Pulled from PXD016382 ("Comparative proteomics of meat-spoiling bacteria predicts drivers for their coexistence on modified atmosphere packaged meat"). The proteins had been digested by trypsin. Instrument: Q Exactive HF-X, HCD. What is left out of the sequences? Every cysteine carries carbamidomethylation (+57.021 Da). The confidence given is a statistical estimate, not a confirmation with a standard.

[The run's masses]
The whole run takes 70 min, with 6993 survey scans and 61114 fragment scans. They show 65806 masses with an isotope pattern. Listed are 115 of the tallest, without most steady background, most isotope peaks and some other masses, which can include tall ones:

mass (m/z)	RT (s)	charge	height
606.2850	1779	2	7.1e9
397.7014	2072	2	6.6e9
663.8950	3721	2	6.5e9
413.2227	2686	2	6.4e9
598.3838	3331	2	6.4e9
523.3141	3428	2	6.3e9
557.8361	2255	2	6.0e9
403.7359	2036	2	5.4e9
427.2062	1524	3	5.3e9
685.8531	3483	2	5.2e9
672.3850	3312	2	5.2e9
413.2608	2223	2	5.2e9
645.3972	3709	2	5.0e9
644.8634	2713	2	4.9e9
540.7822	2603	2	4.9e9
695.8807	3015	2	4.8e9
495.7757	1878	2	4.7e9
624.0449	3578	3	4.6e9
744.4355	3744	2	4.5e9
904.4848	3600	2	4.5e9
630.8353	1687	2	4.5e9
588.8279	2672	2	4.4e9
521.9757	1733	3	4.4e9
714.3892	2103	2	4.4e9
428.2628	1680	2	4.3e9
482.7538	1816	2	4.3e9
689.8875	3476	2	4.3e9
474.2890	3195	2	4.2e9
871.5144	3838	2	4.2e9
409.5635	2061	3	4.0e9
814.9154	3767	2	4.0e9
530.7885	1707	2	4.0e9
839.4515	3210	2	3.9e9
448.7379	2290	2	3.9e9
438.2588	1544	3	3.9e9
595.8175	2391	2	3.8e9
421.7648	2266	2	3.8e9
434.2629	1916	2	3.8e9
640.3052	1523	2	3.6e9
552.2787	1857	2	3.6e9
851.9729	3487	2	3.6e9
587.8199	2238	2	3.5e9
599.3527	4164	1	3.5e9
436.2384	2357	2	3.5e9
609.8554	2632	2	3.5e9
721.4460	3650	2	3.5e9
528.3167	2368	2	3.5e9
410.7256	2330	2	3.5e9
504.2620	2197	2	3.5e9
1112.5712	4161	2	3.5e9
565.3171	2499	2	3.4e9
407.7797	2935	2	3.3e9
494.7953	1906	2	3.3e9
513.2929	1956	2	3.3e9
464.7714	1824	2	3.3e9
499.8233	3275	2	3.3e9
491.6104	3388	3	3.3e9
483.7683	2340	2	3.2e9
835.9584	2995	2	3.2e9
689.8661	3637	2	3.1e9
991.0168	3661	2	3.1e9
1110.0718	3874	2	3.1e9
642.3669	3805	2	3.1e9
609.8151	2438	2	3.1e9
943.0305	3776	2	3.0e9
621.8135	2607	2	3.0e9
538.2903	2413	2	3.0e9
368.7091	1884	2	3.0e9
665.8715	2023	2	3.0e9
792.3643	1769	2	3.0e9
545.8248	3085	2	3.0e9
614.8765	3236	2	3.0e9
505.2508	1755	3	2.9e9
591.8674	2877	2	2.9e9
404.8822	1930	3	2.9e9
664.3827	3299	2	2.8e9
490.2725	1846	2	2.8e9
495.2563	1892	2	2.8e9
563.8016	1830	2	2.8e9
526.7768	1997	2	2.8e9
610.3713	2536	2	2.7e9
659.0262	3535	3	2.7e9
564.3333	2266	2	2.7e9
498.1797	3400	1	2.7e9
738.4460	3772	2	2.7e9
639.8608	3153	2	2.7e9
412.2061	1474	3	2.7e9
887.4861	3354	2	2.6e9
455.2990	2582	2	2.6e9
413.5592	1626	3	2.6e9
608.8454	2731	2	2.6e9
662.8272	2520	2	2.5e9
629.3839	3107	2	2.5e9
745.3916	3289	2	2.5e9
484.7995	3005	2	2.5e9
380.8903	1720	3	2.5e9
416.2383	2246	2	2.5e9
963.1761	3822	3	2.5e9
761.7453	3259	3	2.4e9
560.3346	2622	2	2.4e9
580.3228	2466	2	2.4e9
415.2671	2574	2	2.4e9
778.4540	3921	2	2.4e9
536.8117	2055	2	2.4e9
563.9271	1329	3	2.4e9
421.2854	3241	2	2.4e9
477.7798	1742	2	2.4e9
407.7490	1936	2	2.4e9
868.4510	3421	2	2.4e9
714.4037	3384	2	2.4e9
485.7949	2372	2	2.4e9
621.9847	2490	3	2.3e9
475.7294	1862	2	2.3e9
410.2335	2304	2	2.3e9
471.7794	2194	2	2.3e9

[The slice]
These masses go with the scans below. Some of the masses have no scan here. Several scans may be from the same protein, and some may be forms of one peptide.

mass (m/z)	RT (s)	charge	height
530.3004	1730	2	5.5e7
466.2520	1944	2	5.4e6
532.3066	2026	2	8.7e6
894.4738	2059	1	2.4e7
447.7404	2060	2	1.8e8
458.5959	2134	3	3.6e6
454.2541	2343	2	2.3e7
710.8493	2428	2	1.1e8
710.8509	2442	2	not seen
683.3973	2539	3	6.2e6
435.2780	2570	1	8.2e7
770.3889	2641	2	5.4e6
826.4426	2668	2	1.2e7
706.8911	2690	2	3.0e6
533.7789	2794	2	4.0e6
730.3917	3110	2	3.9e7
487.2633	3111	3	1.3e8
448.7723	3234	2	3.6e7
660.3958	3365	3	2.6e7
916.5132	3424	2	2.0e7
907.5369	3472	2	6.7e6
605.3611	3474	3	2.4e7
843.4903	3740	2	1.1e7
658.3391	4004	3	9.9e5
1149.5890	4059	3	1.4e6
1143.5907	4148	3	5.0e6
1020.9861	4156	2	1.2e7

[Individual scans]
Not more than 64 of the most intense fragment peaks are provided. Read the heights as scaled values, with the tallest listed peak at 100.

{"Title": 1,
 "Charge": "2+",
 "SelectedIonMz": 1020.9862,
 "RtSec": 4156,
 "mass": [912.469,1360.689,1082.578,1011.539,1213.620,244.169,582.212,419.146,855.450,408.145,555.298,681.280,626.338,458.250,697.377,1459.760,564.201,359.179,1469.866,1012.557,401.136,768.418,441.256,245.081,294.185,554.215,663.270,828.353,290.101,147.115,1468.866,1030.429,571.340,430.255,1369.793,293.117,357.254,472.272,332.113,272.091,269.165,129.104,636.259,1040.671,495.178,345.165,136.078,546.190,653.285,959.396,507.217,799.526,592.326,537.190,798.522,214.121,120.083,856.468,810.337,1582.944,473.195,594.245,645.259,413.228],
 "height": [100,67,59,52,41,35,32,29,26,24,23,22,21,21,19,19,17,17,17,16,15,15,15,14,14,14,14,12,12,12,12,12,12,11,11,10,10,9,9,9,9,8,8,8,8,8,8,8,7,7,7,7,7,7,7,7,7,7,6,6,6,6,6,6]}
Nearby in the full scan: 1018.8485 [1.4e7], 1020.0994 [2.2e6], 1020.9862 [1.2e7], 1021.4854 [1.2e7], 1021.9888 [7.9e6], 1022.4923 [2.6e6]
Ion assignments:
* 120.083 = imm F
* 129.104 = y1-H2O+
* 136.078 = imm Y
* 147.115 = y1+
* 245.081 = internal-DE
* 272.091 = b3-H2O+
* 290.101 = b3+
* 293.117 = internal-EY
* 294.185 = y2+
* 332.113 = internal-SDE
* 359.179 = internal-MAVG
* 401.136 = b4-H2O+
* 408.145 = internal-DEY
* 419.146 = b4+
* 441.256 = y3+
* 495.178 = internal-SDEY
* 507.217 = internal-DEYV
* 554.215 = a5+
* 555.298 = y4+
* 564.201 = b5-H2O+
* 582.212 = b5+
* 626.338 = y5+
* 653.285 = a6+
* 663.270 = b6-H2O+
* 681.280 = b6+
* 697.377 = y6+
* 768.418 = y7+
* 810.337 = b7-H2O+
* 828.353 = b7+
* 855.450 = y8+
* 912.469 = y9+
* 959.396 = b8+
* 1011.539 = y10+
* 1030.429 = b9+
* 1082.578 = y11+
* 1213.620 = y12+
* 1360.689 = y13+
* 1459.760 = y14+
Candidates, best first:
  SSDEYVFMAVGSAAANFFK, probability 99%
Source protein: ATP synthase gamma chain (atpG, A0AAW8R6J2)
Probable second peptide in the scan: VGGMLIVDDVLQGGTILLPK (2+), giving b3+ 214.121, y2+ 244.169, b4+ 345.165, y3+ 357.254, b5+ 458.250, y8+ 798.522

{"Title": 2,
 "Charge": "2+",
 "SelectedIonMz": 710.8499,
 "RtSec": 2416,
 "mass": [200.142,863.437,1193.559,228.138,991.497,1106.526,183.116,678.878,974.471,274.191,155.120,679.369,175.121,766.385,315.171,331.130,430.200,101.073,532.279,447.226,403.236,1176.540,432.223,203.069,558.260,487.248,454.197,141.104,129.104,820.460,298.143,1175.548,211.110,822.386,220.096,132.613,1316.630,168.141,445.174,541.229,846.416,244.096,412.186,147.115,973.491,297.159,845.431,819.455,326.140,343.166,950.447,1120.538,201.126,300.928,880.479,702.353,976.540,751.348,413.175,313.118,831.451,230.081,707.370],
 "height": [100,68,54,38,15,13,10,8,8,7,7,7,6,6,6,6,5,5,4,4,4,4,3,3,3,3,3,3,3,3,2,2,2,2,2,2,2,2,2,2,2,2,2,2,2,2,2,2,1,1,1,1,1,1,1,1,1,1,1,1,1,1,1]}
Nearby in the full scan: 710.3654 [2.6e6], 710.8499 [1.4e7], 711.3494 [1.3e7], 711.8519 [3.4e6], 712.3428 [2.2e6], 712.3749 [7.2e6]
Ion assignments:
* 101.073 = imm Q
* 175.121 = y1+
* 183.116 = internal-IS-H2O
* 200.142 = a2+
* 201.126 = internal-IS
* 203.069 = internal-SD
* 211.110 = b2-NH3+
* 228.138 = b2+
* 244.096 = internal-DQ
* 274.191 = y2+
* 297.159 = b3-H2O+
* 298.143 = b3-NH3+
* 313.118 = internal-SDQ-H2O
* 315.171 = b3+
* 331.130 = internal-SDQ
* 403.236 = y3+
* 412.186 = b4-H2O+
* 413.175 = b4-NH3+
* 430.200 = b4+
* 432.223 = y7++
* 487.248 = y8-H2O++
* 532.279 = y4+
* 541.229 = b5-NH3+
* 558.260 = b5+
* 766.385 = y6+
* 845.431 = y7-H2O+
* 846.416 = y7-NH3+
* 863.437 = y7+
* 973.491 = y8-H2O+
* 974.471 = y8-NH3+
* 991.497 = y8+
* 1106.526 = y9+
* 1175.548 = y10-H2O+
* 1176.540 = y10-NH3+
* 1193.559 = y10+
Candidates, best first:
  NISDQPSFEEVR, probability 99%
Source protein: ATP synthase gamma chain (atpG, A0AAW8R6J2)

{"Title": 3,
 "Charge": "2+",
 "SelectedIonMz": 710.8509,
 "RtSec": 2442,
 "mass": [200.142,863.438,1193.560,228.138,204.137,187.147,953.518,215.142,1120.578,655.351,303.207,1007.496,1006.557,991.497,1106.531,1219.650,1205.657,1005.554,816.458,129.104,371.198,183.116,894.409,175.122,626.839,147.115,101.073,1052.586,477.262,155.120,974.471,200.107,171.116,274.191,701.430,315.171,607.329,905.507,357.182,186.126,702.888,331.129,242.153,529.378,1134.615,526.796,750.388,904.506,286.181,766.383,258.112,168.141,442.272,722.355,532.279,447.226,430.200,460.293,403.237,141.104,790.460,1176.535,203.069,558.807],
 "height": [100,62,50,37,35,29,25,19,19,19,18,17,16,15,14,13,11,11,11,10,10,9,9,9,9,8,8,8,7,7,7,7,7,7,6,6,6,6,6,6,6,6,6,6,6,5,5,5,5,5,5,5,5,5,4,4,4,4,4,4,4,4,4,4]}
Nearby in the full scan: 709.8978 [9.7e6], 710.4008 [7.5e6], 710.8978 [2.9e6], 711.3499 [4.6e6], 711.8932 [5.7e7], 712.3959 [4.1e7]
The same precursor as scan 2 and at about the same time. The peaks in common include scan 2's y2+, y3+, y4+, y6+, y7+, y8+, y9+ and y10+.
Ion assignments:
* 101.073 = imm Q
* 175.122 = y1+
* 200.142 = a2+
* 203.069 = internal-SD
* 228.138 = b2+
* 274.191 = y2+
* 315.171 = b3+
* 331.129 = internal-SDQ
* 403.237 = y3+
* 430.200 = b4+
* 532.279 = y4+
* 766.383 = y6+
* 863.438 = y7+
* 974.471 = y8-NH3+
* 991.497 = y8+
* 1106.531 = y9+
* 1176.535 = y10-NH3+
* 1193.560 = y10+
Candidates, best first:
  NISDQPSFEEVR, probability 99%
Source protein: ATP synthase gamma chain (atpG, A0AAW8R6J2)

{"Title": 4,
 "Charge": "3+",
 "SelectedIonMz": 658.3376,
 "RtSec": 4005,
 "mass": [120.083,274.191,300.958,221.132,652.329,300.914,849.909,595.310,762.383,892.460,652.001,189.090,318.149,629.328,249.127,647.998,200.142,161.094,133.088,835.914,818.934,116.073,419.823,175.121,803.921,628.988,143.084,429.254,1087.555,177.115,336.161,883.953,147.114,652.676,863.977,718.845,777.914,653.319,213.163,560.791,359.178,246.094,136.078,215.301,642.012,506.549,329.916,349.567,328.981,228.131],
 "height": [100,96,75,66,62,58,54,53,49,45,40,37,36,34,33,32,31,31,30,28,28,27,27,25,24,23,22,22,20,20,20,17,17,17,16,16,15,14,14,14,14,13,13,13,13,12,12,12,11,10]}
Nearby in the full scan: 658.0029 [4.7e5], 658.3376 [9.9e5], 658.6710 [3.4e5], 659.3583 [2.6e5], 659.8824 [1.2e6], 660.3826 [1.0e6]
Ion assignments: -
Candidates, best first: no reliable match

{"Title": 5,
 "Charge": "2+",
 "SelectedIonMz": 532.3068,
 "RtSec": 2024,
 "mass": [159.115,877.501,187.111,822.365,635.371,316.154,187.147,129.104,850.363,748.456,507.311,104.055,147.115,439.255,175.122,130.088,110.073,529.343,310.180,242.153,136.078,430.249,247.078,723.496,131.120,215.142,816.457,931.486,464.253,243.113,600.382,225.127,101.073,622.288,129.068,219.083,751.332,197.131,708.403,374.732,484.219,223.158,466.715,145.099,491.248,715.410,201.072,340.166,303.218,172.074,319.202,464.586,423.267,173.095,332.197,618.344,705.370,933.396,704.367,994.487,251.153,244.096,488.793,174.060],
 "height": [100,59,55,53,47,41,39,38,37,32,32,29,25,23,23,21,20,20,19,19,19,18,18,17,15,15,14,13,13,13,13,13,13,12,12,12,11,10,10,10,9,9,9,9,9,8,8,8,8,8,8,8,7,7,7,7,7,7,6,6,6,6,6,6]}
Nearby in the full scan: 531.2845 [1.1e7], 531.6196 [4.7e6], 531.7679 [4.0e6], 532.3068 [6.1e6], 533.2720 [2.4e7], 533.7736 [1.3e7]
Ion assignments:
* 101.073 = imm Q
* 159.115 = a2+
* 175.122 = y1+
* 187.111 = b2+
* 303.218 = y2+
* 316.154 = b3+
* 374.732 = y6++
* 430.249 = y7-H2O++
* 439.255 = y7++
* 488.793 = y8++
* 507.311 = y4+
* 618.344 = y5-NH3+
* 635.371 = y5+
* 748.456 = y6+
* 877.501 = y7+
Candidates, best first:
  SVEIQGFKR, probability 99%
Source protein: UDP-N-acetylglucosamine--N-acetylmuramyl-(pentapeptide) pyrophosphoryl-undecaprenol N-acetylglucosamine transferase (murG, A0A5F0MDH7)
Probable second peptide in the scan: MDTDAPLTAK (2+), giving y1+ 147.115, b2+ 247.078, y3+ 319.202, y5+ 529.343, y6+ 600.382, y7+ 715.410, y8+ 816.457, y9+ 931.486

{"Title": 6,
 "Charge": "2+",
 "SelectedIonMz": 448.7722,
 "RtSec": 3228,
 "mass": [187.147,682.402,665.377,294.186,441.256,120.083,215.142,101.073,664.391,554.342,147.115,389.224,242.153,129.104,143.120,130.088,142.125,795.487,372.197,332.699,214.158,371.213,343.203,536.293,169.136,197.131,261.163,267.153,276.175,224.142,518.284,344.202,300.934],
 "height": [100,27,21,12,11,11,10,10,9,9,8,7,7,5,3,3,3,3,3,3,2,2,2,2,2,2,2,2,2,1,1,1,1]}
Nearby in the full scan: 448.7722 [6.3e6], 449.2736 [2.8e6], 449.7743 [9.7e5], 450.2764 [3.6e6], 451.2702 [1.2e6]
Ion assignments:
* 101.073 = imm Q
* 120.083 = imm F
* 129.104 = y1-H2O+
* 130.088 = y1-NH3+
* 147.115 = y1+
* 187.147 = a2+
* 197.131 = b2-H2O+
* 214.158 = internal-IQ-CO
* 215.142 = b2+
* 242.153 = internal-IQ
* 261.163 = internal-LF
* 276.175 = y2-H2O+
* 294.186 = y2+
* 343.203 = b3+
* 389.224 = internal-QLF
* 441.256 = y3+
* 536.293 = internal-QLFF
* 554.342 = y4+
* 665.377 = y5-NH3+
* 682.402 = y5+
* 795.487 = y6+
Candidates, best first:
  TIQLFFK, probability 99%
Source protein: UDP-N-acetylglucosamine--N-acetylmuramyl-(pentapeptide) pyrophosphoryl-undecaprenol N-acetylglucosamine transferase (murG, A0A5F0MDH7)

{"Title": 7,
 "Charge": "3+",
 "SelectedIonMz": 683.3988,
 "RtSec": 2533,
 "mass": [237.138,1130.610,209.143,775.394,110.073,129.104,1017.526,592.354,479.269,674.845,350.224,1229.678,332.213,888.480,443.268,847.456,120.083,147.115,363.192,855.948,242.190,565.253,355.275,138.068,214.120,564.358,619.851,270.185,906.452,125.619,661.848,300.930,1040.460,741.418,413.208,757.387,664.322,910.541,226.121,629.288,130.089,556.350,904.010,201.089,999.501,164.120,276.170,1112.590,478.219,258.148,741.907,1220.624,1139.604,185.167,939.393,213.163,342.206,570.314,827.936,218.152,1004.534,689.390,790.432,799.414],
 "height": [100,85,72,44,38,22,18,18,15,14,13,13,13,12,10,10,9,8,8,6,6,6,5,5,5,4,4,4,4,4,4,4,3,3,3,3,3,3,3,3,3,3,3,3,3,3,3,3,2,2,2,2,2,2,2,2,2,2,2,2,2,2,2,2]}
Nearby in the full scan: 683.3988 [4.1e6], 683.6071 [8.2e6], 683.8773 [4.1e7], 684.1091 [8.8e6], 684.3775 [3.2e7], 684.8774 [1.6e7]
Ion assignments:
* 110.073 = imm H
* 129.104 = y1-H2O+
* 130.089 = y1-NH3+
* 147.115 = y1+
* 242.190 = b2+
* 355.275 = b3+
* 443.268 = y4-H2O+
* 847.456 = y16++
* 904.010 = y17++
Candidates, best first:
  LKIPTIVHEQNSVAGVTNK, probability 60%
Source protein: UDP-N-acetylglucosamine--N-acetylmuramyl-(pentapeptide) pyrophosphoryl-undecaprenol N-acetylglucosamine transferase (murG, A0A5F0MDH7), if the peptide is right
Probable second peptide in the scan: HVIEIPLSDSEK (2+), giving b2+ 237.138, b3+ 350.224, y3+ 363.192, y4+ 478.219, b4+ 479.269, y5+ 565.253, b5+ 592.354, y7+ 775.394, y8+ 888.480, y9+ 1017.526, y10+ 1130.610, y11+ 1229.678

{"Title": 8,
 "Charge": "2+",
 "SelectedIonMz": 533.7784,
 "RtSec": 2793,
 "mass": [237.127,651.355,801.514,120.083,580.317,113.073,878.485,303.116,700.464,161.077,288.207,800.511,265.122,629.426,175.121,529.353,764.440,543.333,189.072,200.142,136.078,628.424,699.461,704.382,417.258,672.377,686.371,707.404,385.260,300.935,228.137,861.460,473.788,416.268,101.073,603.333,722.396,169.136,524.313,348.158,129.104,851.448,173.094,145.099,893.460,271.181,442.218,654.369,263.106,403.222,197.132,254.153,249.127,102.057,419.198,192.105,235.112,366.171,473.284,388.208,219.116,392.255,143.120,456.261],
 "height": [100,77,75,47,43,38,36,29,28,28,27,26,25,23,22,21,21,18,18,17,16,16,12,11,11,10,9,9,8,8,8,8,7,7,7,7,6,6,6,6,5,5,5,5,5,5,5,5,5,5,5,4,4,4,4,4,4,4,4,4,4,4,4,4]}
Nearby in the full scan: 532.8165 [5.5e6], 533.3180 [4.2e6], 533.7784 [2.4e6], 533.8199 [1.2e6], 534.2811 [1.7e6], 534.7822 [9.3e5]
Ion assignments:
* 102.057 = imm E
* 136.078 = imm Y
* 161.077 = a2+
* 175.121 = y1+
* 189.072 = b2+
* 271.181 = y2-NH3+
* 288.207 = y2+
* 303.116 = b3+
* 580.317 = y4+
* 651.355 = y5+
* 764.440 = y6+
* 861.460 = y7-NH3+
* 878.485 = y7+
Candidates, best first:
  GMNLAYELR, probability 99%
Source protein: ATP synthase gamma chain (atpG, A0AAW8R6J2)

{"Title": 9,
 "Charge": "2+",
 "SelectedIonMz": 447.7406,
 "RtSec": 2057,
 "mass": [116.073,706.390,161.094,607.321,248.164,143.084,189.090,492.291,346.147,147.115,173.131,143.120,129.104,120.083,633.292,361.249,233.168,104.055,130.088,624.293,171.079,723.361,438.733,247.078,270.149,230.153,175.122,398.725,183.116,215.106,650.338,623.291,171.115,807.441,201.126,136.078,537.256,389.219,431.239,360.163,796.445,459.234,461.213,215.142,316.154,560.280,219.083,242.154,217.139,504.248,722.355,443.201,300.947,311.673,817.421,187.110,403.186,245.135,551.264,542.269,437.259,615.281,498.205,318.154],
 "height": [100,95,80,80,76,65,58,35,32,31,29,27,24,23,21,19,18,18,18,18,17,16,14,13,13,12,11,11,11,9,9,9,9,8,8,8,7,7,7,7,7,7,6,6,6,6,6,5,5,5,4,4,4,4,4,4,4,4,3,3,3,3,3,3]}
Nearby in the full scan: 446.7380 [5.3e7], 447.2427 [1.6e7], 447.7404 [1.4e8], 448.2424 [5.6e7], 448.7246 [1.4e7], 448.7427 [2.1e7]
Ion assignments:
* 104.055 = imm M
* 129.104 = y1-H2O+
* 130.088 = y1-NH3+
* 147.115 = y1+
* 161.094 = a2+
* 171.079 = b2-H2O+
* 173.131 = internal-TV-CO
* 183.116 = internal-TV-H2O
* 187.110 = internal-VD-CO
* 189.090 = b2+
* 201.126 = internal-TV
* 215.106 = internal-VD
* 215.142 = internal-IT
* 217.139 = internal-MI-CO
* 219.083 = internal-DM-CO
* 230.153 = y2-H2O+
* 245.135 = internal-MI
* 247.078 = internal-DM
* 248.164 = y2+
* 270.149 = b3-H2O+
* 316.154 = internal-TVD
* 346.147 = internal-VDM
* 360.163 = internal-DMI
* 361.249 = y3+
* 403.186 = b4+
* 438.733 = precursor-H2O++
* 459.234 = internal-VDMI
* 461.213 = internal-DMIT
* 492.291 = y4+
* 607.321 = y5+
* 706.390 = y6+
* 807.441 = y7+
Candidates, best first:
  STVDMITK, probability 99%
Source protein: ATP synthase gamma chain (atpG, A0AAW8R6J2)

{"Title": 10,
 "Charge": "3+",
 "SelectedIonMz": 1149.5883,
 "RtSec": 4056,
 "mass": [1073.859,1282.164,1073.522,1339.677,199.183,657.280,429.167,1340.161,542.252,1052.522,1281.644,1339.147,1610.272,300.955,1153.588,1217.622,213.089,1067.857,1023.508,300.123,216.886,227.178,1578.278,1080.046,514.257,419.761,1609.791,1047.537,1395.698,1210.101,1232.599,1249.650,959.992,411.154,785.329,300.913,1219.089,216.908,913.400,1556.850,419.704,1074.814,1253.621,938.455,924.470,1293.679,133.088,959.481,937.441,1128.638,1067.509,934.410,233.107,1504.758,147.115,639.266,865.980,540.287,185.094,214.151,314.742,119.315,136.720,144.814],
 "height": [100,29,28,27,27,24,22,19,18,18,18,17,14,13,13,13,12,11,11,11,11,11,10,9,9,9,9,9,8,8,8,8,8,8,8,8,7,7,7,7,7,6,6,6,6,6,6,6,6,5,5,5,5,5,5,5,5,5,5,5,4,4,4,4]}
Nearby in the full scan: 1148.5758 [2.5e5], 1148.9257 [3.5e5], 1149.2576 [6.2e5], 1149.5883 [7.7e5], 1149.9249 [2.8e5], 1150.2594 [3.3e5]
Ion assignments:
* 147.115 = y1+
* 199.183 = a2+
* 227.178 = b2+
* 300.123 = internal-PDS
* 429.167 = internal-PDSE
* 542.252 = internal-PDSEL
* 657.280 = internal-PDSELD
* 959.481 = y17++
* 1023.508 = y18++
* 1073.522 = y29+++
* 1073.859 = y29+++ M+1
* 1080.046 = y19++
* 1153.588 = y20++
* 1217.622 = y21++
* 1232.599 = y10+
* 1249.650 = y23-CH4SO++
* 1281.644 = y23++
* 1339.147 = y24++
* 1395.698 = y25++
* 1609.791 = y29++
Candidates, best first:
  LIPDSELDGAQFIQAADALMLNEPLREEM[+15.9949]AK selected as M+2, probability 85%
Source protein: UDP-N-acetylglucosamine--N-acetylmuramyl-(pentapeptide) pyrophosphoryl-undecaprenol N-acetylglucosamine transferase (murG, A0A5F0MDH7)

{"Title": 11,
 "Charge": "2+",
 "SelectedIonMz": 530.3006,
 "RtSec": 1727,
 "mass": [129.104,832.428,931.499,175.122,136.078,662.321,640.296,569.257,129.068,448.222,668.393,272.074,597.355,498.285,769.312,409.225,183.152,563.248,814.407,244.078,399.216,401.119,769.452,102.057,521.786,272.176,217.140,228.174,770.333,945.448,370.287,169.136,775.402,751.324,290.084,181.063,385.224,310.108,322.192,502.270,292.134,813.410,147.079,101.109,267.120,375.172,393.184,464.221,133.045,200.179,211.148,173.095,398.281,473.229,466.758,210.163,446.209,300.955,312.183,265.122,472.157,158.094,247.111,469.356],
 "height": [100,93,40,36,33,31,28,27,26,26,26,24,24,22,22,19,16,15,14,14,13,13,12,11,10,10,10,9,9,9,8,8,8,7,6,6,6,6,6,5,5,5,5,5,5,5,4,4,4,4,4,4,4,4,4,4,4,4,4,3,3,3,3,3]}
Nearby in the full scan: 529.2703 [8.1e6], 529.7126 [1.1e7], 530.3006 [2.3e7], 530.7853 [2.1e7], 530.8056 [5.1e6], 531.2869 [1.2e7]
Ion assignments:
* 101.109 = a1+
* 158.094 = y1-NH3+
* 175.122 = y1+
* 200.179 = a2+
* 210.163 = b2-H2O+
* 211.148 = b2-NH3+
* 228.174 = b2+
* 370.287 = a4+
* 398.281 = b4+
* 448.222 = y4+
* 521.786 = precursor-NH3++
* 563.248 = y5+
* 662.321 = y6+
* 775.402 = y7+
* 832.428 = y8+
* 931.499 = y9+
Candidates, best first:
  KVGIVDASDR, probability 99%
Source protein: UDP-N-acetylglucosamine--N-acetylmuramyl-(pentapeptide) pyrophosphoryl-undecaprenol N-acetylglucosamine transferase (murG, A0A5F0MDH7)
Probable second peptide in the scan: AGYTAVVSHR (2+), giving b2+ 129.068, b3+ 292.134, y2+ 312.183, b4+ 393.184, y3+ 399.216, b5+ 464.221, y4+ 498.285, y5+ 597.355, y6+ 668.393

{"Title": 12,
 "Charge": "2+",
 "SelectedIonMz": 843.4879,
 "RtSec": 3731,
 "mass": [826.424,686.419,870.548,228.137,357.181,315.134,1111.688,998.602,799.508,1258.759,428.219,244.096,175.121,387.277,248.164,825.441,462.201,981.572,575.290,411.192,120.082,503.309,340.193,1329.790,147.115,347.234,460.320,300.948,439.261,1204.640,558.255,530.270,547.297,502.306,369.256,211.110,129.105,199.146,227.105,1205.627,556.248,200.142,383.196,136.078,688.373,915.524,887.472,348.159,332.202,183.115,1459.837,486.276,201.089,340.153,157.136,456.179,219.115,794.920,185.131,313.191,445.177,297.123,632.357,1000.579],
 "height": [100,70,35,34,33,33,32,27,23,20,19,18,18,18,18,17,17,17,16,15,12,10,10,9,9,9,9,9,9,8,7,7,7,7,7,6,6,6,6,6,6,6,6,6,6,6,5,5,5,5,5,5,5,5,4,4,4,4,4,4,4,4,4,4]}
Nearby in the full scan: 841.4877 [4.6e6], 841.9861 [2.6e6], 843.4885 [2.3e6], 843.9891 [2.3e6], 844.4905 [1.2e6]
Ion assignments:
* 120.082 = imm F
* 129.105 = y1-H2O+
* 147.115 = y1+
* 157.136 = internal-AL-CO
* 185.131 = internal-AL
* 200.142 = a2+
* 201.089 = internal-EA
* 211.110 = b2-NH3+
* 219.115 = internal-AF
* 227.105 = internal-PE
* 228.137 = b2+
* 244.096 = internal-NE
* 248.164 = y2+
* 297.123 = internal-NEA-H2O
* 313.191 = internal-LQA
* 315.134 = internal-NEA
* 332.202 = internal-AFL
* 340.153 = b3-NH3+
* 340.193 = internal-LPE
* 347.234 = y3+
* 348.159 = internal-EAF
* 357.181 = b3+
* 411.192 = b4-NH3+
* 428.219 = b4+
* 439.261 = internal-PELV
* 460.320 = y4+
* 462.201 = internal-NEAF
* 547.297 = a5+
* 575.290 = b5+
* 686.419 = y6+
* 688.373 = b6+
* 799.508 = y7+
* 870.548 = y8+
* 887.472 = b8+
* 981.572 = y9-NH3+
* 998.602 = y9+
* 1111.688 = y10+
* 1258.759 = y11+
* 1329.790 = y12+
Candidates, best first:
  INEAFLQALPELVTK, probability 99%
Source protein: UDP-N-acetylglucosamine--N-acetylmuramyl-(pentapeptide) pyrophosphoryl-undecaprenol N-acetylglucosamine transferase (murG, A0A5F0MDH7)

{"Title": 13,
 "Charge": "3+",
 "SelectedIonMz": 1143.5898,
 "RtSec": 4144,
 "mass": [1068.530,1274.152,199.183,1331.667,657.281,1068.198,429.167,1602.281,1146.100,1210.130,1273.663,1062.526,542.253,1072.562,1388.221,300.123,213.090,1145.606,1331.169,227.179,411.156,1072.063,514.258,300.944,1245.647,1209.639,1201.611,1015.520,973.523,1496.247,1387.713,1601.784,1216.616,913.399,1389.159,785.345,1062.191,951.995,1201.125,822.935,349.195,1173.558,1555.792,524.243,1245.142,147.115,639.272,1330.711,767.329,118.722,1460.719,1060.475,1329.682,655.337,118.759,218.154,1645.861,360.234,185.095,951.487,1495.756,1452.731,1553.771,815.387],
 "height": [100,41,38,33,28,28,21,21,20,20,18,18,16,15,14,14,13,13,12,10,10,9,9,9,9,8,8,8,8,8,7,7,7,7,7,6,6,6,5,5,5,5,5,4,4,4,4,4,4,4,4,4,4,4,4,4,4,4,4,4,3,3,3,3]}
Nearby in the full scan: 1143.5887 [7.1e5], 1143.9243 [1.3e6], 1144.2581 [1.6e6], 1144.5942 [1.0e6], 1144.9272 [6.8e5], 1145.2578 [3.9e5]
Ion assignments:
* 147.115 = y1+
* 199.183 = a2+
* 218.154 = y2+
* 227.179 = b2+
* 300.123 = internal-PDS
* 349.195 = y3+
* 429.167 = internal-PDSE
* 542.253 = internal-PDSEL
* 655.337 = b6+
* 657.281 = internal-PDSELD
* 822.935 = y14++
* 951.487 = y17++
* 951.995 = y17++ M+1
* 973.523 = y8+
* 1015.520 = y18++
* 1068.198 = y29+++
* 1068.530 = y29+++ M+1
* 1072.063 = y19++
* 1072.562 = y19++ M+1
* 1145.606 = y20++
* 1146.100 = y20++ M+1
* 1201.125 = y21-NH3++
* 1209.639 = y21++
* 1216.616 = y10+
* 1245.142 = y22++
* 1245.647 = y22++ M+1
* 1273.663 = y23++
* 1329.682 = y11+
* 1331.169 = y24++
* 1331.667 = y24++ M+1
* 1387.713 = y25++
* 1388.221 = y25++ M+1
* 1495.756 = y27++
* 1496.247 = y27++ M+1
* 1601.784 = y29++
* 1602.281 = y29++ M+1
Candidates, best first:
  LIPDSELDGAQFIQAADALMLNEPLREEMAK, probability 99%
Source protein: UDP-N-acetylglucosamine--N-acetylmuramyl-(pentapeptide) pyrophosphoryl-undecaprenol N-acetylglucosamine transferase (murG, A0A5F0MDH7)

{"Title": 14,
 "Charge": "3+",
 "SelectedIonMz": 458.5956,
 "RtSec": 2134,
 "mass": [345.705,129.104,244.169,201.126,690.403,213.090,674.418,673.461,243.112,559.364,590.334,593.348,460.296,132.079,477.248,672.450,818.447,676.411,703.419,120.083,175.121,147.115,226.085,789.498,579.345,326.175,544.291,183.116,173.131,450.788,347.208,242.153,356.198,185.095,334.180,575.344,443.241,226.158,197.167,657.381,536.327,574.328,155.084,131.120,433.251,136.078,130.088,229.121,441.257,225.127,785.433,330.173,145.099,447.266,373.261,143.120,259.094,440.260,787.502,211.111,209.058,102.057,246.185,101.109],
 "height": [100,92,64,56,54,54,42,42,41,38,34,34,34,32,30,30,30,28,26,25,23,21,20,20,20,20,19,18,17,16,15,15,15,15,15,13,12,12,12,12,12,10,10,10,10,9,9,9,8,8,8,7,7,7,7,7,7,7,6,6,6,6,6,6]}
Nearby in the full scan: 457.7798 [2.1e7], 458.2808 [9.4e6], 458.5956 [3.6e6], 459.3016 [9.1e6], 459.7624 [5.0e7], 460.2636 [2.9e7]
Ion assignments:
* 120.083 = imm F
* 175.121 = y1+
* 185.095 = y3-NH3++
* 443.241 = y4+
* 544.291 = y5+
* 657.381 = y6+
Candidates, best first:
  FQDKVVLTGNPR, probability 90%
Source protein: UDP-N-acetylglucosamine--N-acetylmuramyl-(pentapeptide) pyrophosphoryl-undecaprenol N-acetylglucosamine transferase (murG, A0A5F0MDH7)

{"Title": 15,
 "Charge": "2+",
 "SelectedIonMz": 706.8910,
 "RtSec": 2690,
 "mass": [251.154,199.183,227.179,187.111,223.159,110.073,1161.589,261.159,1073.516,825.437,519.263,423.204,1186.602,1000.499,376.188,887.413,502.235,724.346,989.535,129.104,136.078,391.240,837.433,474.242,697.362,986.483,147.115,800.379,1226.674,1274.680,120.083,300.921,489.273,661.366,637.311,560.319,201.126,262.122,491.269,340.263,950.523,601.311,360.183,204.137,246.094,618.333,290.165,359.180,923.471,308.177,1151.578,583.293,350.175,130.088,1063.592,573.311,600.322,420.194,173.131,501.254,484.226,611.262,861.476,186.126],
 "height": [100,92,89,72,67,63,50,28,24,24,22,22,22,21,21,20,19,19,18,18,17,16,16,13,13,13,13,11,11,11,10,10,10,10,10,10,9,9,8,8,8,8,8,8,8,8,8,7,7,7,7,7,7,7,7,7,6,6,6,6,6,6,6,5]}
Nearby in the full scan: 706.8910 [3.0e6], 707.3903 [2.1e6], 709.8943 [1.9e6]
Ion assignments:
* 110.073 = imm H
* 136.078 = imm Y
* 187.111 = y2+
* 199.183 = a2+
* 227.179 = b2+
* 308.177 = internal-GHI
* 340.263 = b3+
* 350.175 = y3+
* 600.322 = y5+
* 950.523 = b11+
* 986.483 = y11+
* 1073.516 = y12+
* 1186.602 = y13+
* 1226.674 = b13+
Candidates, best first:
  IILSGGGTGGHIYPA, probability 80%
  LLISGGGTGGHIYPA, probability 20%
Mass alone cannot separate the I and L versions.
Source protein: UDP-N-acetylglucosamine--N-acetylmuramyl-(pentapeptide) pyrophosphoryl-undecaprenol N-acetylglucosamine transferase (murG, A0A5F0MDH7)

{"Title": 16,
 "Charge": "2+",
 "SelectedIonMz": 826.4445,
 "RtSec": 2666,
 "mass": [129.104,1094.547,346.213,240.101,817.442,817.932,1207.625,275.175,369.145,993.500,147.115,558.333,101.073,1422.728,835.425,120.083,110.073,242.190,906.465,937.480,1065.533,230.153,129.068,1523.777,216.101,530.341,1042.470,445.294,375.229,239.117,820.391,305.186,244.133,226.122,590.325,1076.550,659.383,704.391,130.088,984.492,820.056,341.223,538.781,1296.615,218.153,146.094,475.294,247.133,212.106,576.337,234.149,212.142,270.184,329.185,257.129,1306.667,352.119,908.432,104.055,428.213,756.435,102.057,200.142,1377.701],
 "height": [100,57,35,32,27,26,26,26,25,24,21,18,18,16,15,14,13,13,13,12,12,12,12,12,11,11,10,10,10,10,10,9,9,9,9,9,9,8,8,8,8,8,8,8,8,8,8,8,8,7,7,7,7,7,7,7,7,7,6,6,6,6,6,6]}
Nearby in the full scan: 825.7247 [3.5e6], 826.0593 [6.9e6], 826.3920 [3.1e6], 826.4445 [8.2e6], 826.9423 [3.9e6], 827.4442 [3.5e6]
Ion assignments:
* 101.073 = imm Q
* 104.055 = imm M
* 129.068 = internal-AG
* 129.104 = y1-H2O+
* 130.088 = y1-NH3+
* 147.115 = y1+
* 200.142 = y2-H2O+
* 212.142 = b2-H2O+
* 216.101 = internal-SQ
* 218.153 = y2+
* 230.153 = b2+
* 275.175 = y3+
* 329.185 = y4-NH3+
* 346.213 = y4+
* 530.341 = a5+
* 538.781 = b10++
* 558.333 = b5+
* 659.383 = b6+
* 704.391 = y7+
* 817.932 = precursor-NH3++
* 835.425 = y8+
* 906.465 = y9+
* 993.500 = y10+
* 1076.550 = b10+
* 1094.547 = y11+
* 1207.625 = y12+
* 1306.667 = b12+
* 1377.701 = b13+
* 1422.728 = y14+
* 1523.777 = y15+
Candidates, best first:
  KTSQITSAMQMVAGAK, probability 99%
Source protein: ATP synthase gamma chain (atpG, A0AAW8R6J2)

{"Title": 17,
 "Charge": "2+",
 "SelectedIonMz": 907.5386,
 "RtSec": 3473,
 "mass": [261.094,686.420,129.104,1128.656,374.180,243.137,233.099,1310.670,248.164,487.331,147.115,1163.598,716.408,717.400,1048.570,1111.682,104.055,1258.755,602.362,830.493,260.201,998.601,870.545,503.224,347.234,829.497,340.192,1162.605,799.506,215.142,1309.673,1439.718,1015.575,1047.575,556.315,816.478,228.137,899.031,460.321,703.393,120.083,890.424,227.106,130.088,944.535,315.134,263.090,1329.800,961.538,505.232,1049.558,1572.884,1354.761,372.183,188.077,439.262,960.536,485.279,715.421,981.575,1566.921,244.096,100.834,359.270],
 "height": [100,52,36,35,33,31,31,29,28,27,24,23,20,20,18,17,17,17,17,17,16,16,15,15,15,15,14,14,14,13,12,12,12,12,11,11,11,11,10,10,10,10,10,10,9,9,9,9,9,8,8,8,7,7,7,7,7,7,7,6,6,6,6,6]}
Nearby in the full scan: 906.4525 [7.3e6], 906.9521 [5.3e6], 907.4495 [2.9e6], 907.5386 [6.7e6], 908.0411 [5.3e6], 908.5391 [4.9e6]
Relative to scan 12, this peptide measures about 128.10 Da heavier. Shared peaks include scan 12's y4+, y6+, y7+, y8+, y9+, y10+, y11+ and y12+. Shifted by that mass: that scan's b3+ to 485.279 (b4+ here), b4+ to 556.315 (b5+ here), b5+ to 703.393 (b6+ here), b6+ to 816.478 (b7+ here), b8+ to 1015.575 (b9+ here).
Ion assignments:
* 120.083 = imm F
* 129.104 = y1-H2O+
* 130.088 = y1-NH3+
* 147.115 = y1+
* 248.164 = y2+
* 315.134 = internal-NEA
* 340.192 = internal-LPE
* 347.234 = y3+
* 439.262 = internal-PELV
* 460.321 = y4+
* 485.279 = b4+
* 556.315 = b5+
* 686.420 = y6+
* 703.393 = b6+
* 799.506 = y7+
* 816.478 = b7+
* 870.545 = y8+
* 899.031 = precursor-NH3++
* 944.535 = b8+
* 981.575 = y9-NH3+
* 998.601 = y9+
* 1015.575 = b9+
* 1111.682 = y10+
* 1128.656 = b10+
* 1258.755 = y11+
* 1329.800 = y12+
* 1354.761 = b12+
* 1566.921 = b14+
* 1572.884 = y14+
Candidates, best first:
  KINEAFLQALPELVTK, probability 99%
Source protein: UDP-N-acetylglucosamine--N-acetylmuramyl-(pentapeptide) pyrophosphoryl-undecaprenol N-acetylglucosamine transferase (murG, A0A5F0MDH7)
Probable second peptide in the scan: MELEFDSMINNGAVIK (2+), giving y2+ 260.201, b2+ 261.094, y3+ 359.270, b3+ 374.180, y5+ 487.331, b4+ 503.224, y7+ 715.421

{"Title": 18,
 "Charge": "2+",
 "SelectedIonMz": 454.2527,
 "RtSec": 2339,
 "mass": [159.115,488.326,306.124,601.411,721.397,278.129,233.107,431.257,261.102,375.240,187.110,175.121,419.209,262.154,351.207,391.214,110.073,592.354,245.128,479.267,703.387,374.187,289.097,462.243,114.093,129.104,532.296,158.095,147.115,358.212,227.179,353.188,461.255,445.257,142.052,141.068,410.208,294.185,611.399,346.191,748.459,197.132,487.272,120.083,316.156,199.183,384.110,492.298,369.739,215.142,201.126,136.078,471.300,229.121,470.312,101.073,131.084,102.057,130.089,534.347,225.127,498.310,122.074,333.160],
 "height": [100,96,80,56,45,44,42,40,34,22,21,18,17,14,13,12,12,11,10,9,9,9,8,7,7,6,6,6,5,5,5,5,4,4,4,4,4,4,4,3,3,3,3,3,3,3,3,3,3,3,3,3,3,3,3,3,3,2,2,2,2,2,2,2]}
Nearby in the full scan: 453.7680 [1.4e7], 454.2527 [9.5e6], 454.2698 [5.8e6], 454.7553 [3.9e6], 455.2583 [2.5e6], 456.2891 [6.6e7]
Relative to scan 5, the neutral mass is about 156.11 Da lighter. Recurring here: scan 5's b2+ and b3+. Moved by the same mass: scan 5's y2+ to 147.115 (y1+ here), y4+ to 351.207 (y3+ here), y5+ to 479.267 (y4+ here), y6+ to 592.354 (y5+ here), y7+ to 721.397 (y6+ here).
Ion assignments:
* 101.073 = imm Q
* 102.057 = imm E
* 120.083 = imm F
* 129.104 = y1-H2O+
* 130.089 = y1-NH3+
* 147.115 = y1+
* 159.115 = a2+
* 187.110 = b2+
* 294.185 = y2+
* 316.156 = b3+
* 333.160 = internal-QGF
* 351.207 = y3+
* 461.255 = y4-H2O+
* 462.243 = y4-NH3+
* 479.267 = y4+
* 592.354 = y5+
* 703.387 = y6-H2O+
* 721.397 = y6+
Candidates, best first:
  SVEIQGFK, probability 99%
Source protein: UDP-N-acetylglucosamine--N-acetylmuramyl-(pentapeptide) pyrophosphoryl-undecaprenol N-acetylglucosamine transferase (murG, A0A5F0MDH7)

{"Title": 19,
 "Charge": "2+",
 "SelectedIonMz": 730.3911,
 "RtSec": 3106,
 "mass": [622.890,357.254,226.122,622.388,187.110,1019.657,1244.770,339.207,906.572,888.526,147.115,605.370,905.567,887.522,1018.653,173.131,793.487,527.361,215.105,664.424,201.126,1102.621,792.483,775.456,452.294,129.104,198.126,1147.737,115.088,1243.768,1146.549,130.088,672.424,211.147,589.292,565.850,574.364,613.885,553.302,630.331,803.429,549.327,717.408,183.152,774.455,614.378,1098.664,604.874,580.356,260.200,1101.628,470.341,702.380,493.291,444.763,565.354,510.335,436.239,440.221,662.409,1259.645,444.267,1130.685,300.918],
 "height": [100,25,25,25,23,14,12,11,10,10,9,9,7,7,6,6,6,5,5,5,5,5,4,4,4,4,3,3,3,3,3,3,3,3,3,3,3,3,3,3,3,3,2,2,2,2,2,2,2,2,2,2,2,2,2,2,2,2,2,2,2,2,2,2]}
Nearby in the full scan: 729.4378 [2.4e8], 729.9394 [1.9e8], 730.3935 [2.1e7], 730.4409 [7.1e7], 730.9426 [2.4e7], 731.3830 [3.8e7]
Ion assignments:
* 173.131 = a2+
* 201.126 = b2+
* 589.292 = y4+
* 630.331 = y10++
* 702.380 = y5+
* 803.429 = y6+
* 1259.645 = y10+
Candidates, best first:
  SIIDDLTIHYNR, probability 90%
Source protein: ATP synthase gamma chain (atpG, A0AAW8R6J2)
Probable second peptide in the scan: DVPQLIQHGLPLK (2+), giving y1+ 147.115, b2+ 215.105, y2+ 260.200, y3+ 357.254, b4+ 440.221, y4+ 470.341, y5+ 527.361, b5+ 553.302, y6+ 664.424, y7+ 792.483, y8+ 905.567, y9+ 1018.653, b10+ 1101.628, y11+ 1243.768

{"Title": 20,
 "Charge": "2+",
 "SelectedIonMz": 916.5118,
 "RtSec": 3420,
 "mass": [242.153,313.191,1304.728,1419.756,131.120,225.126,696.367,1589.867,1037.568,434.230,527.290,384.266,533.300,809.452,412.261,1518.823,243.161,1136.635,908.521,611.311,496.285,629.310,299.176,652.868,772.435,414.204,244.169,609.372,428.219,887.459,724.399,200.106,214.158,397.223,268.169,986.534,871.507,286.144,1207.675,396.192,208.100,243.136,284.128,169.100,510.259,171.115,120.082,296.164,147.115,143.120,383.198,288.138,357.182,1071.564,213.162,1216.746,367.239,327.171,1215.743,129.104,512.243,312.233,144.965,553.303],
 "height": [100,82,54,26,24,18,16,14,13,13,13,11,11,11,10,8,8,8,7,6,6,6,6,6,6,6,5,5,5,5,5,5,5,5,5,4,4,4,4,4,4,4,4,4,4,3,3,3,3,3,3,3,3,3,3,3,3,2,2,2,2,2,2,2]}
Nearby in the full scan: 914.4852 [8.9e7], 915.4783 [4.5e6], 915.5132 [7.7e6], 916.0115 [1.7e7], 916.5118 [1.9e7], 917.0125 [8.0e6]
Ion assignments:
* 129.104 = y1-H2O+
* 143.120 = internal-AV-CO
* 147.115 = y1+
* 169.100 = internal-PA
* 171.115 = internal-AV
* 200.106 = internal-QA
* 213.162 = internal-VL
* 214.158 = a2+
* 225.126 = b2-NH3+
* 242.153 = b2+
* 268.169 = internal-PAV
* 284.128 = internal-DPA
* 286.144 = internal-AVD
* 296.164 = b3-NH3+
* 299.176 = internal-QAV
* 313.191 = b3+
* 383.198 = internal-AVDP
* 384.266 = a4+
* 412.261 = b4+
* 414.204 = internal-QAVD
* 434.230 = y4+
* 496.285 = internal-PAVEV
* 510.259 = b5-NH3+
* 527.290 = b5+
* 533.300 = y5+
* 609.372 = internal-PAVEVL
* 652.868 = y12++
* 696.367 = y6+
* 809.452 = y7+
* 908.521 = y8+
* 1037.568 = y9+
* 1136.635 = y10+
* 1207.675 = y11+
* 1304.728 = y12+
* 1419.756 = y13+
* 1518.823 = y14+
* 1589.867 = y15+
Candidates, best first:
  LQAVDPAVEVLYVGTEK selected as M+1, probability 99%
Source protein: UDP-N-acetylglucosamine--N-acetylmuramyl-(pentapeptide) pyrophosphoryl-undecaprenol N-acetylglucosamine transferase (murG, A0A5F0MDH7)

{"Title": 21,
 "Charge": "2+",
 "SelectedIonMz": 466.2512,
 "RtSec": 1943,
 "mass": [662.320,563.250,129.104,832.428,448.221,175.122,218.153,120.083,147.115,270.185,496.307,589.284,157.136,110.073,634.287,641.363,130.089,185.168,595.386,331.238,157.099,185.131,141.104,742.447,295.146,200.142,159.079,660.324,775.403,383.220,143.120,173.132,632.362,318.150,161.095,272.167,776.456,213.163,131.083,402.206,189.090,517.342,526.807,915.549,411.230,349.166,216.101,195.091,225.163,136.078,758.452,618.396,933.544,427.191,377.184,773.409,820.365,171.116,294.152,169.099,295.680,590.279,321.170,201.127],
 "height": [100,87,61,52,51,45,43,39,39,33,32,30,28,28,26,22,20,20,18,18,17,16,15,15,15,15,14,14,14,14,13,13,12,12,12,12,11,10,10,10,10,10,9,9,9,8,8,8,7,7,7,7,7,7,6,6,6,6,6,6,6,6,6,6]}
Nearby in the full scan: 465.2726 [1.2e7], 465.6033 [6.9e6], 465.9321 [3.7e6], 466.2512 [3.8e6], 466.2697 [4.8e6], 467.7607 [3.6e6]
Compared with scan 11, the neutral mass is about 128.10 Da lighter. Shared peaks include scan 11's y1+, y4+, y5+, y6+, y7+ and y8+. Shifted by that mass: scan 11's b4+ to 270.185 (b3+ here).
Ion assignments:
* 129.104 = a2+
* 157.099 = b2+
* 175.122 = y1+
* 216.101 = y4-NH3++
* 270.185 = b3+
* 377.184 = y3+
* 448.221 = y4+
* 563.250 = y5+
* 662.320 = y6+
* 775.403 = y7+
* 832.428 = y8+
Candidates, best first:
  VGIVDASDR, probability 99%
Source protein: UDP-N-acetylglucosamine--N-acetylmuramyl-(pentapeptide) pyrophosphoryl-undecaprenol N-acetylglucosamine transferase (murG, A0A5F0MDH7)

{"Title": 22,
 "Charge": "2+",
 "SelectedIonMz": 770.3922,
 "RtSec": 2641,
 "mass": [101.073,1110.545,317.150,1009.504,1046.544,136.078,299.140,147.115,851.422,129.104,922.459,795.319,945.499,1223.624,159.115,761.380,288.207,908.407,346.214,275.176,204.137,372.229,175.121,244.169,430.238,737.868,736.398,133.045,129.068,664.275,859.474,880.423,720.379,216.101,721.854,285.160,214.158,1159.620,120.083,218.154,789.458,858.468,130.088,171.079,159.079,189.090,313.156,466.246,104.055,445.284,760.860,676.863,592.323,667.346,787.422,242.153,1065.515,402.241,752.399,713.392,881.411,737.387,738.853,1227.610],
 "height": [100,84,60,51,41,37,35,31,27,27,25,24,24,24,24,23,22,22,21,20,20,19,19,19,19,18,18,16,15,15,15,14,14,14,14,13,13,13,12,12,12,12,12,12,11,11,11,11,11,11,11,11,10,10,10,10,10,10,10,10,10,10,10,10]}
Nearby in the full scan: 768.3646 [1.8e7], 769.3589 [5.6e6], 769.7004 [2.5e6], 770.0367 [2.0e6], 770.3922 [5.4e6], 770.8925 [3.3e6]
Against scan 16, this peptide measures about 112.10 Da lighter. Recurring here: that scan's y1+, y2+, y3+ and y4+.
Ion assignments:
* 101.073 = imm Q
* 104.055 = imm M
* 129.104 = y1-H2O+
* 130.088 = y1-NH3+
* 147.115 = y1+
* 171.079 = b2-H2O+
* 189.090 = b2+
* 218.154 = y2+
* 275.176 = y3+
* 299.140 = b3-H2O+
* 317.150 = b3+
* 346.214 = y4+
* 402.241 = a4+
* 430.238 = b4+
* 445.284 = y5+
* 592.323 = y6+
* 667.346 = y13-H2O++
* 720.379 = y7+
* 761.380 = precursor-H2O++
* 787.422 = y8-CH4SO+
* 851.422 = y8+
* 858.468 = y9-CH4SO+
* 922.459 = y9+
* 945.499 = y10-CH4SO+
* 1009.504 = y10+
* 1046.544 = y11-CH4SO+
* 1110.545 = y11+
* 1223.624 = y12+
Candidates, best first:
  TSQITSAMQM[+15.9949]VAGAK, probability 99%
Source protein: ATP synthase gamma chain (atpG, A0AAW8R6J2)
Probable second peptide in the scan: RYDDNMLCQTGYTNAATLAK (3+), giving b5+ 664.275, y8+ 789.458, b6+ 795.319, b7+ 908.407

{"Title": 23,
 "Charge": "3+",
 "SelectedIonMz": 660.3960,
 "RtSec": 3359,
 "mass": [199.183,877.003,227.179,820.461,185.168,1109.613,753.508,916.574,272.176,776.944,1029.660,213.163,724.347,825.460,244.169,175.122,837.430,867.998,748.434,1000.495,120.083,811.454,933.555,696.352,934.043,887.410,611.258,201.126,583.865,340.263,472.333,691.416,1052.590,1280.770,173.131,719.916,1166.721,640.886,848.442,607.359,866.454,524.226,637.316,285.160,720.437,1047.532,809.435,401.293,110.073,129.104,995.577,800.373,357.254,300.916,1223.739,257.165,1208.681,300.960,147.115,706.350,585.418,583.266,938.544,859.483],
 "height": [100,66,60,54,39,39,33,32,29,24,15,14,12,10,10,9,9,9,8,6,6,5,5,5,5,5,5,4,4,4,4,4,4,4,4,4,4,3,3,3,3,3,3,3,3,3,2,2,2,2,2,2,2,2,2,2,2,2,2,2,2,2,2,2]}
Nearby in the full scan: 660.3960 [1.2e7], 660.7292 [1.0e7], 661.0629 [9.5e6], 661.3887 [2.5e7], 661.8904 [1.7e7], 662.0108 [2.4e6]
Ion assignments:
* 110.073 = imm H
* 173.131 = internal-LS-CO
* 175.122 = y1+
* 199.183 = a2+
* 201.126 = internal-LS
* 227.179 = b2+
* 340.263 = b3+
* 401.293 = y3+
* 472.333 = y4+
* 583.865 = y10++
* 585.418 = y5+
* 640.886 = y12++
* 691.416 = y13++
* 719.916 = y14++
* 748.434 = y15++
* 753.508 = y7+
* 776.944 = y16++
* 811.454 = y17-H2O++
* 820.461 = y17++
* 867.998 = y18-H2O++
* 877.003 = y18++
* 916.574 = y8+
* 933.555 = y19++
* 1029.660 = y9+
* 1166.721 = y10+
* 1223.739 = y11+
* 1280.770 = y12+
Candidates, best first:
  IILSGGGTGGHIYPALALIR, probability 98%
Source protein: UDP-N-acetylglucosamine--N-acetylmuramyl-(pentapeptide) pyrophosphoryl-undecaprenol N-acetylglucosamine transferase (murG, A0A5F0MDH7)

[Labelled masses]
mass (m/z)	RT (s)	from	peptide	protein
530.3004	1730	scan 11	KVGIVDASDR	murG
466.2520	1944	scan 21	VGIVDASDR	murG
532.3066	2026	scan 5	SVEIQGFKR	murG
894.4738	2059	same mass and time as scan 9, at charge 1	STVDMITK	atpG
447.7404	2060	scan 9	STVDMITK	atpG
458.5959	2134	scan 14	FQDKVVLTGNPR	murG
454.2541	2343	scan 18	SVEIQGFK	murG
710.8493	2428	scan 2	NISDQPSFEEVR	atpG
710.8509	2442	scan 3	NISDQPSFEEVR	atpG
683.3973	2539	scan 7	LKIPTIVHEQNSVAGVTNK (uncertain)	murG, if the peptide is right
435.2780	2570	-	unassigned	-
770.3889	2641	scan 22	TSQITSAMQM[+15.9949]VAGAK	atpG
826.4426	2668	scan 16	KTSQITSAMQMVAGAK	atpG
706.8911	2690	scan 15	IILSGGGTGGHIYPA (I or L uncertain)	murG
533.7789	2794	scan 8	GMNLAYELR	atpG
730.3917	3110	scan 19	SIIDDLTIHYNR	atpG
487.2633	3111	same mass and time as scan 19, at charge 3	SIIDDLTIHYNR	atpG
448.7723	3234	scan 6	TIQLFFK	murG
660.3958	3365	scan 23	IILSGGGTGGHIYPALALIR	murG
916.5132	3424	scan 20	LQAVDPAVEVLYVGTEK selected as M+1	murG
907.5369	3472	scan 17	KINEAFLQALPELVTK	murG
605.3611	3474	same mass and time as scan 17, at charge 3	KINEAFLQALPELVTK	murG
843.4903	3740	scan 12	INEAFLQALPELVTK	murG
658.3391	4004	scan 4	unassigned	-
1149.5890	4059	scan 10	LIPDSELDGAQFIQAADALMLNEPLREEM[+15.9949]AK selected as M+2	murG
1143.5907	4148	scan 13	LIPDSELDGAQFIQAADALMLNEPLREEMAK	murG
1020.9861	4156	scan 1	SSDEYVFMAVGSAAANFFK	atpG

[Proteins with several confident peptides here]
- Scans 1, 2, 3, 8, 9, 16, 19 and 22: 7 peptides of ATP synthase gamma chain (atpG, A0AAW8R6J2). These scans cover residues 17-32, 115-122, 126-144, 147-167 and 273-284 of its 305 residues.
- Scans 5, 6, 10, 11, 12, 13, 14, 15, 17, 18, 20, 21 and 23: 12 peptides of UDP-N-acetylglucosamine--N-acetylmuramyl-(pentapeptide) pyrophosphoryl-undecaprenol N-acetylglucosamine transferase (murG, A0A5F0MDH7). These scans cover residues 3-22, 24-40, 56-64, 73-79, 155-166, 202-217, 313-343 and 347-356 of its 367 residues. Scan 7 may belong here too.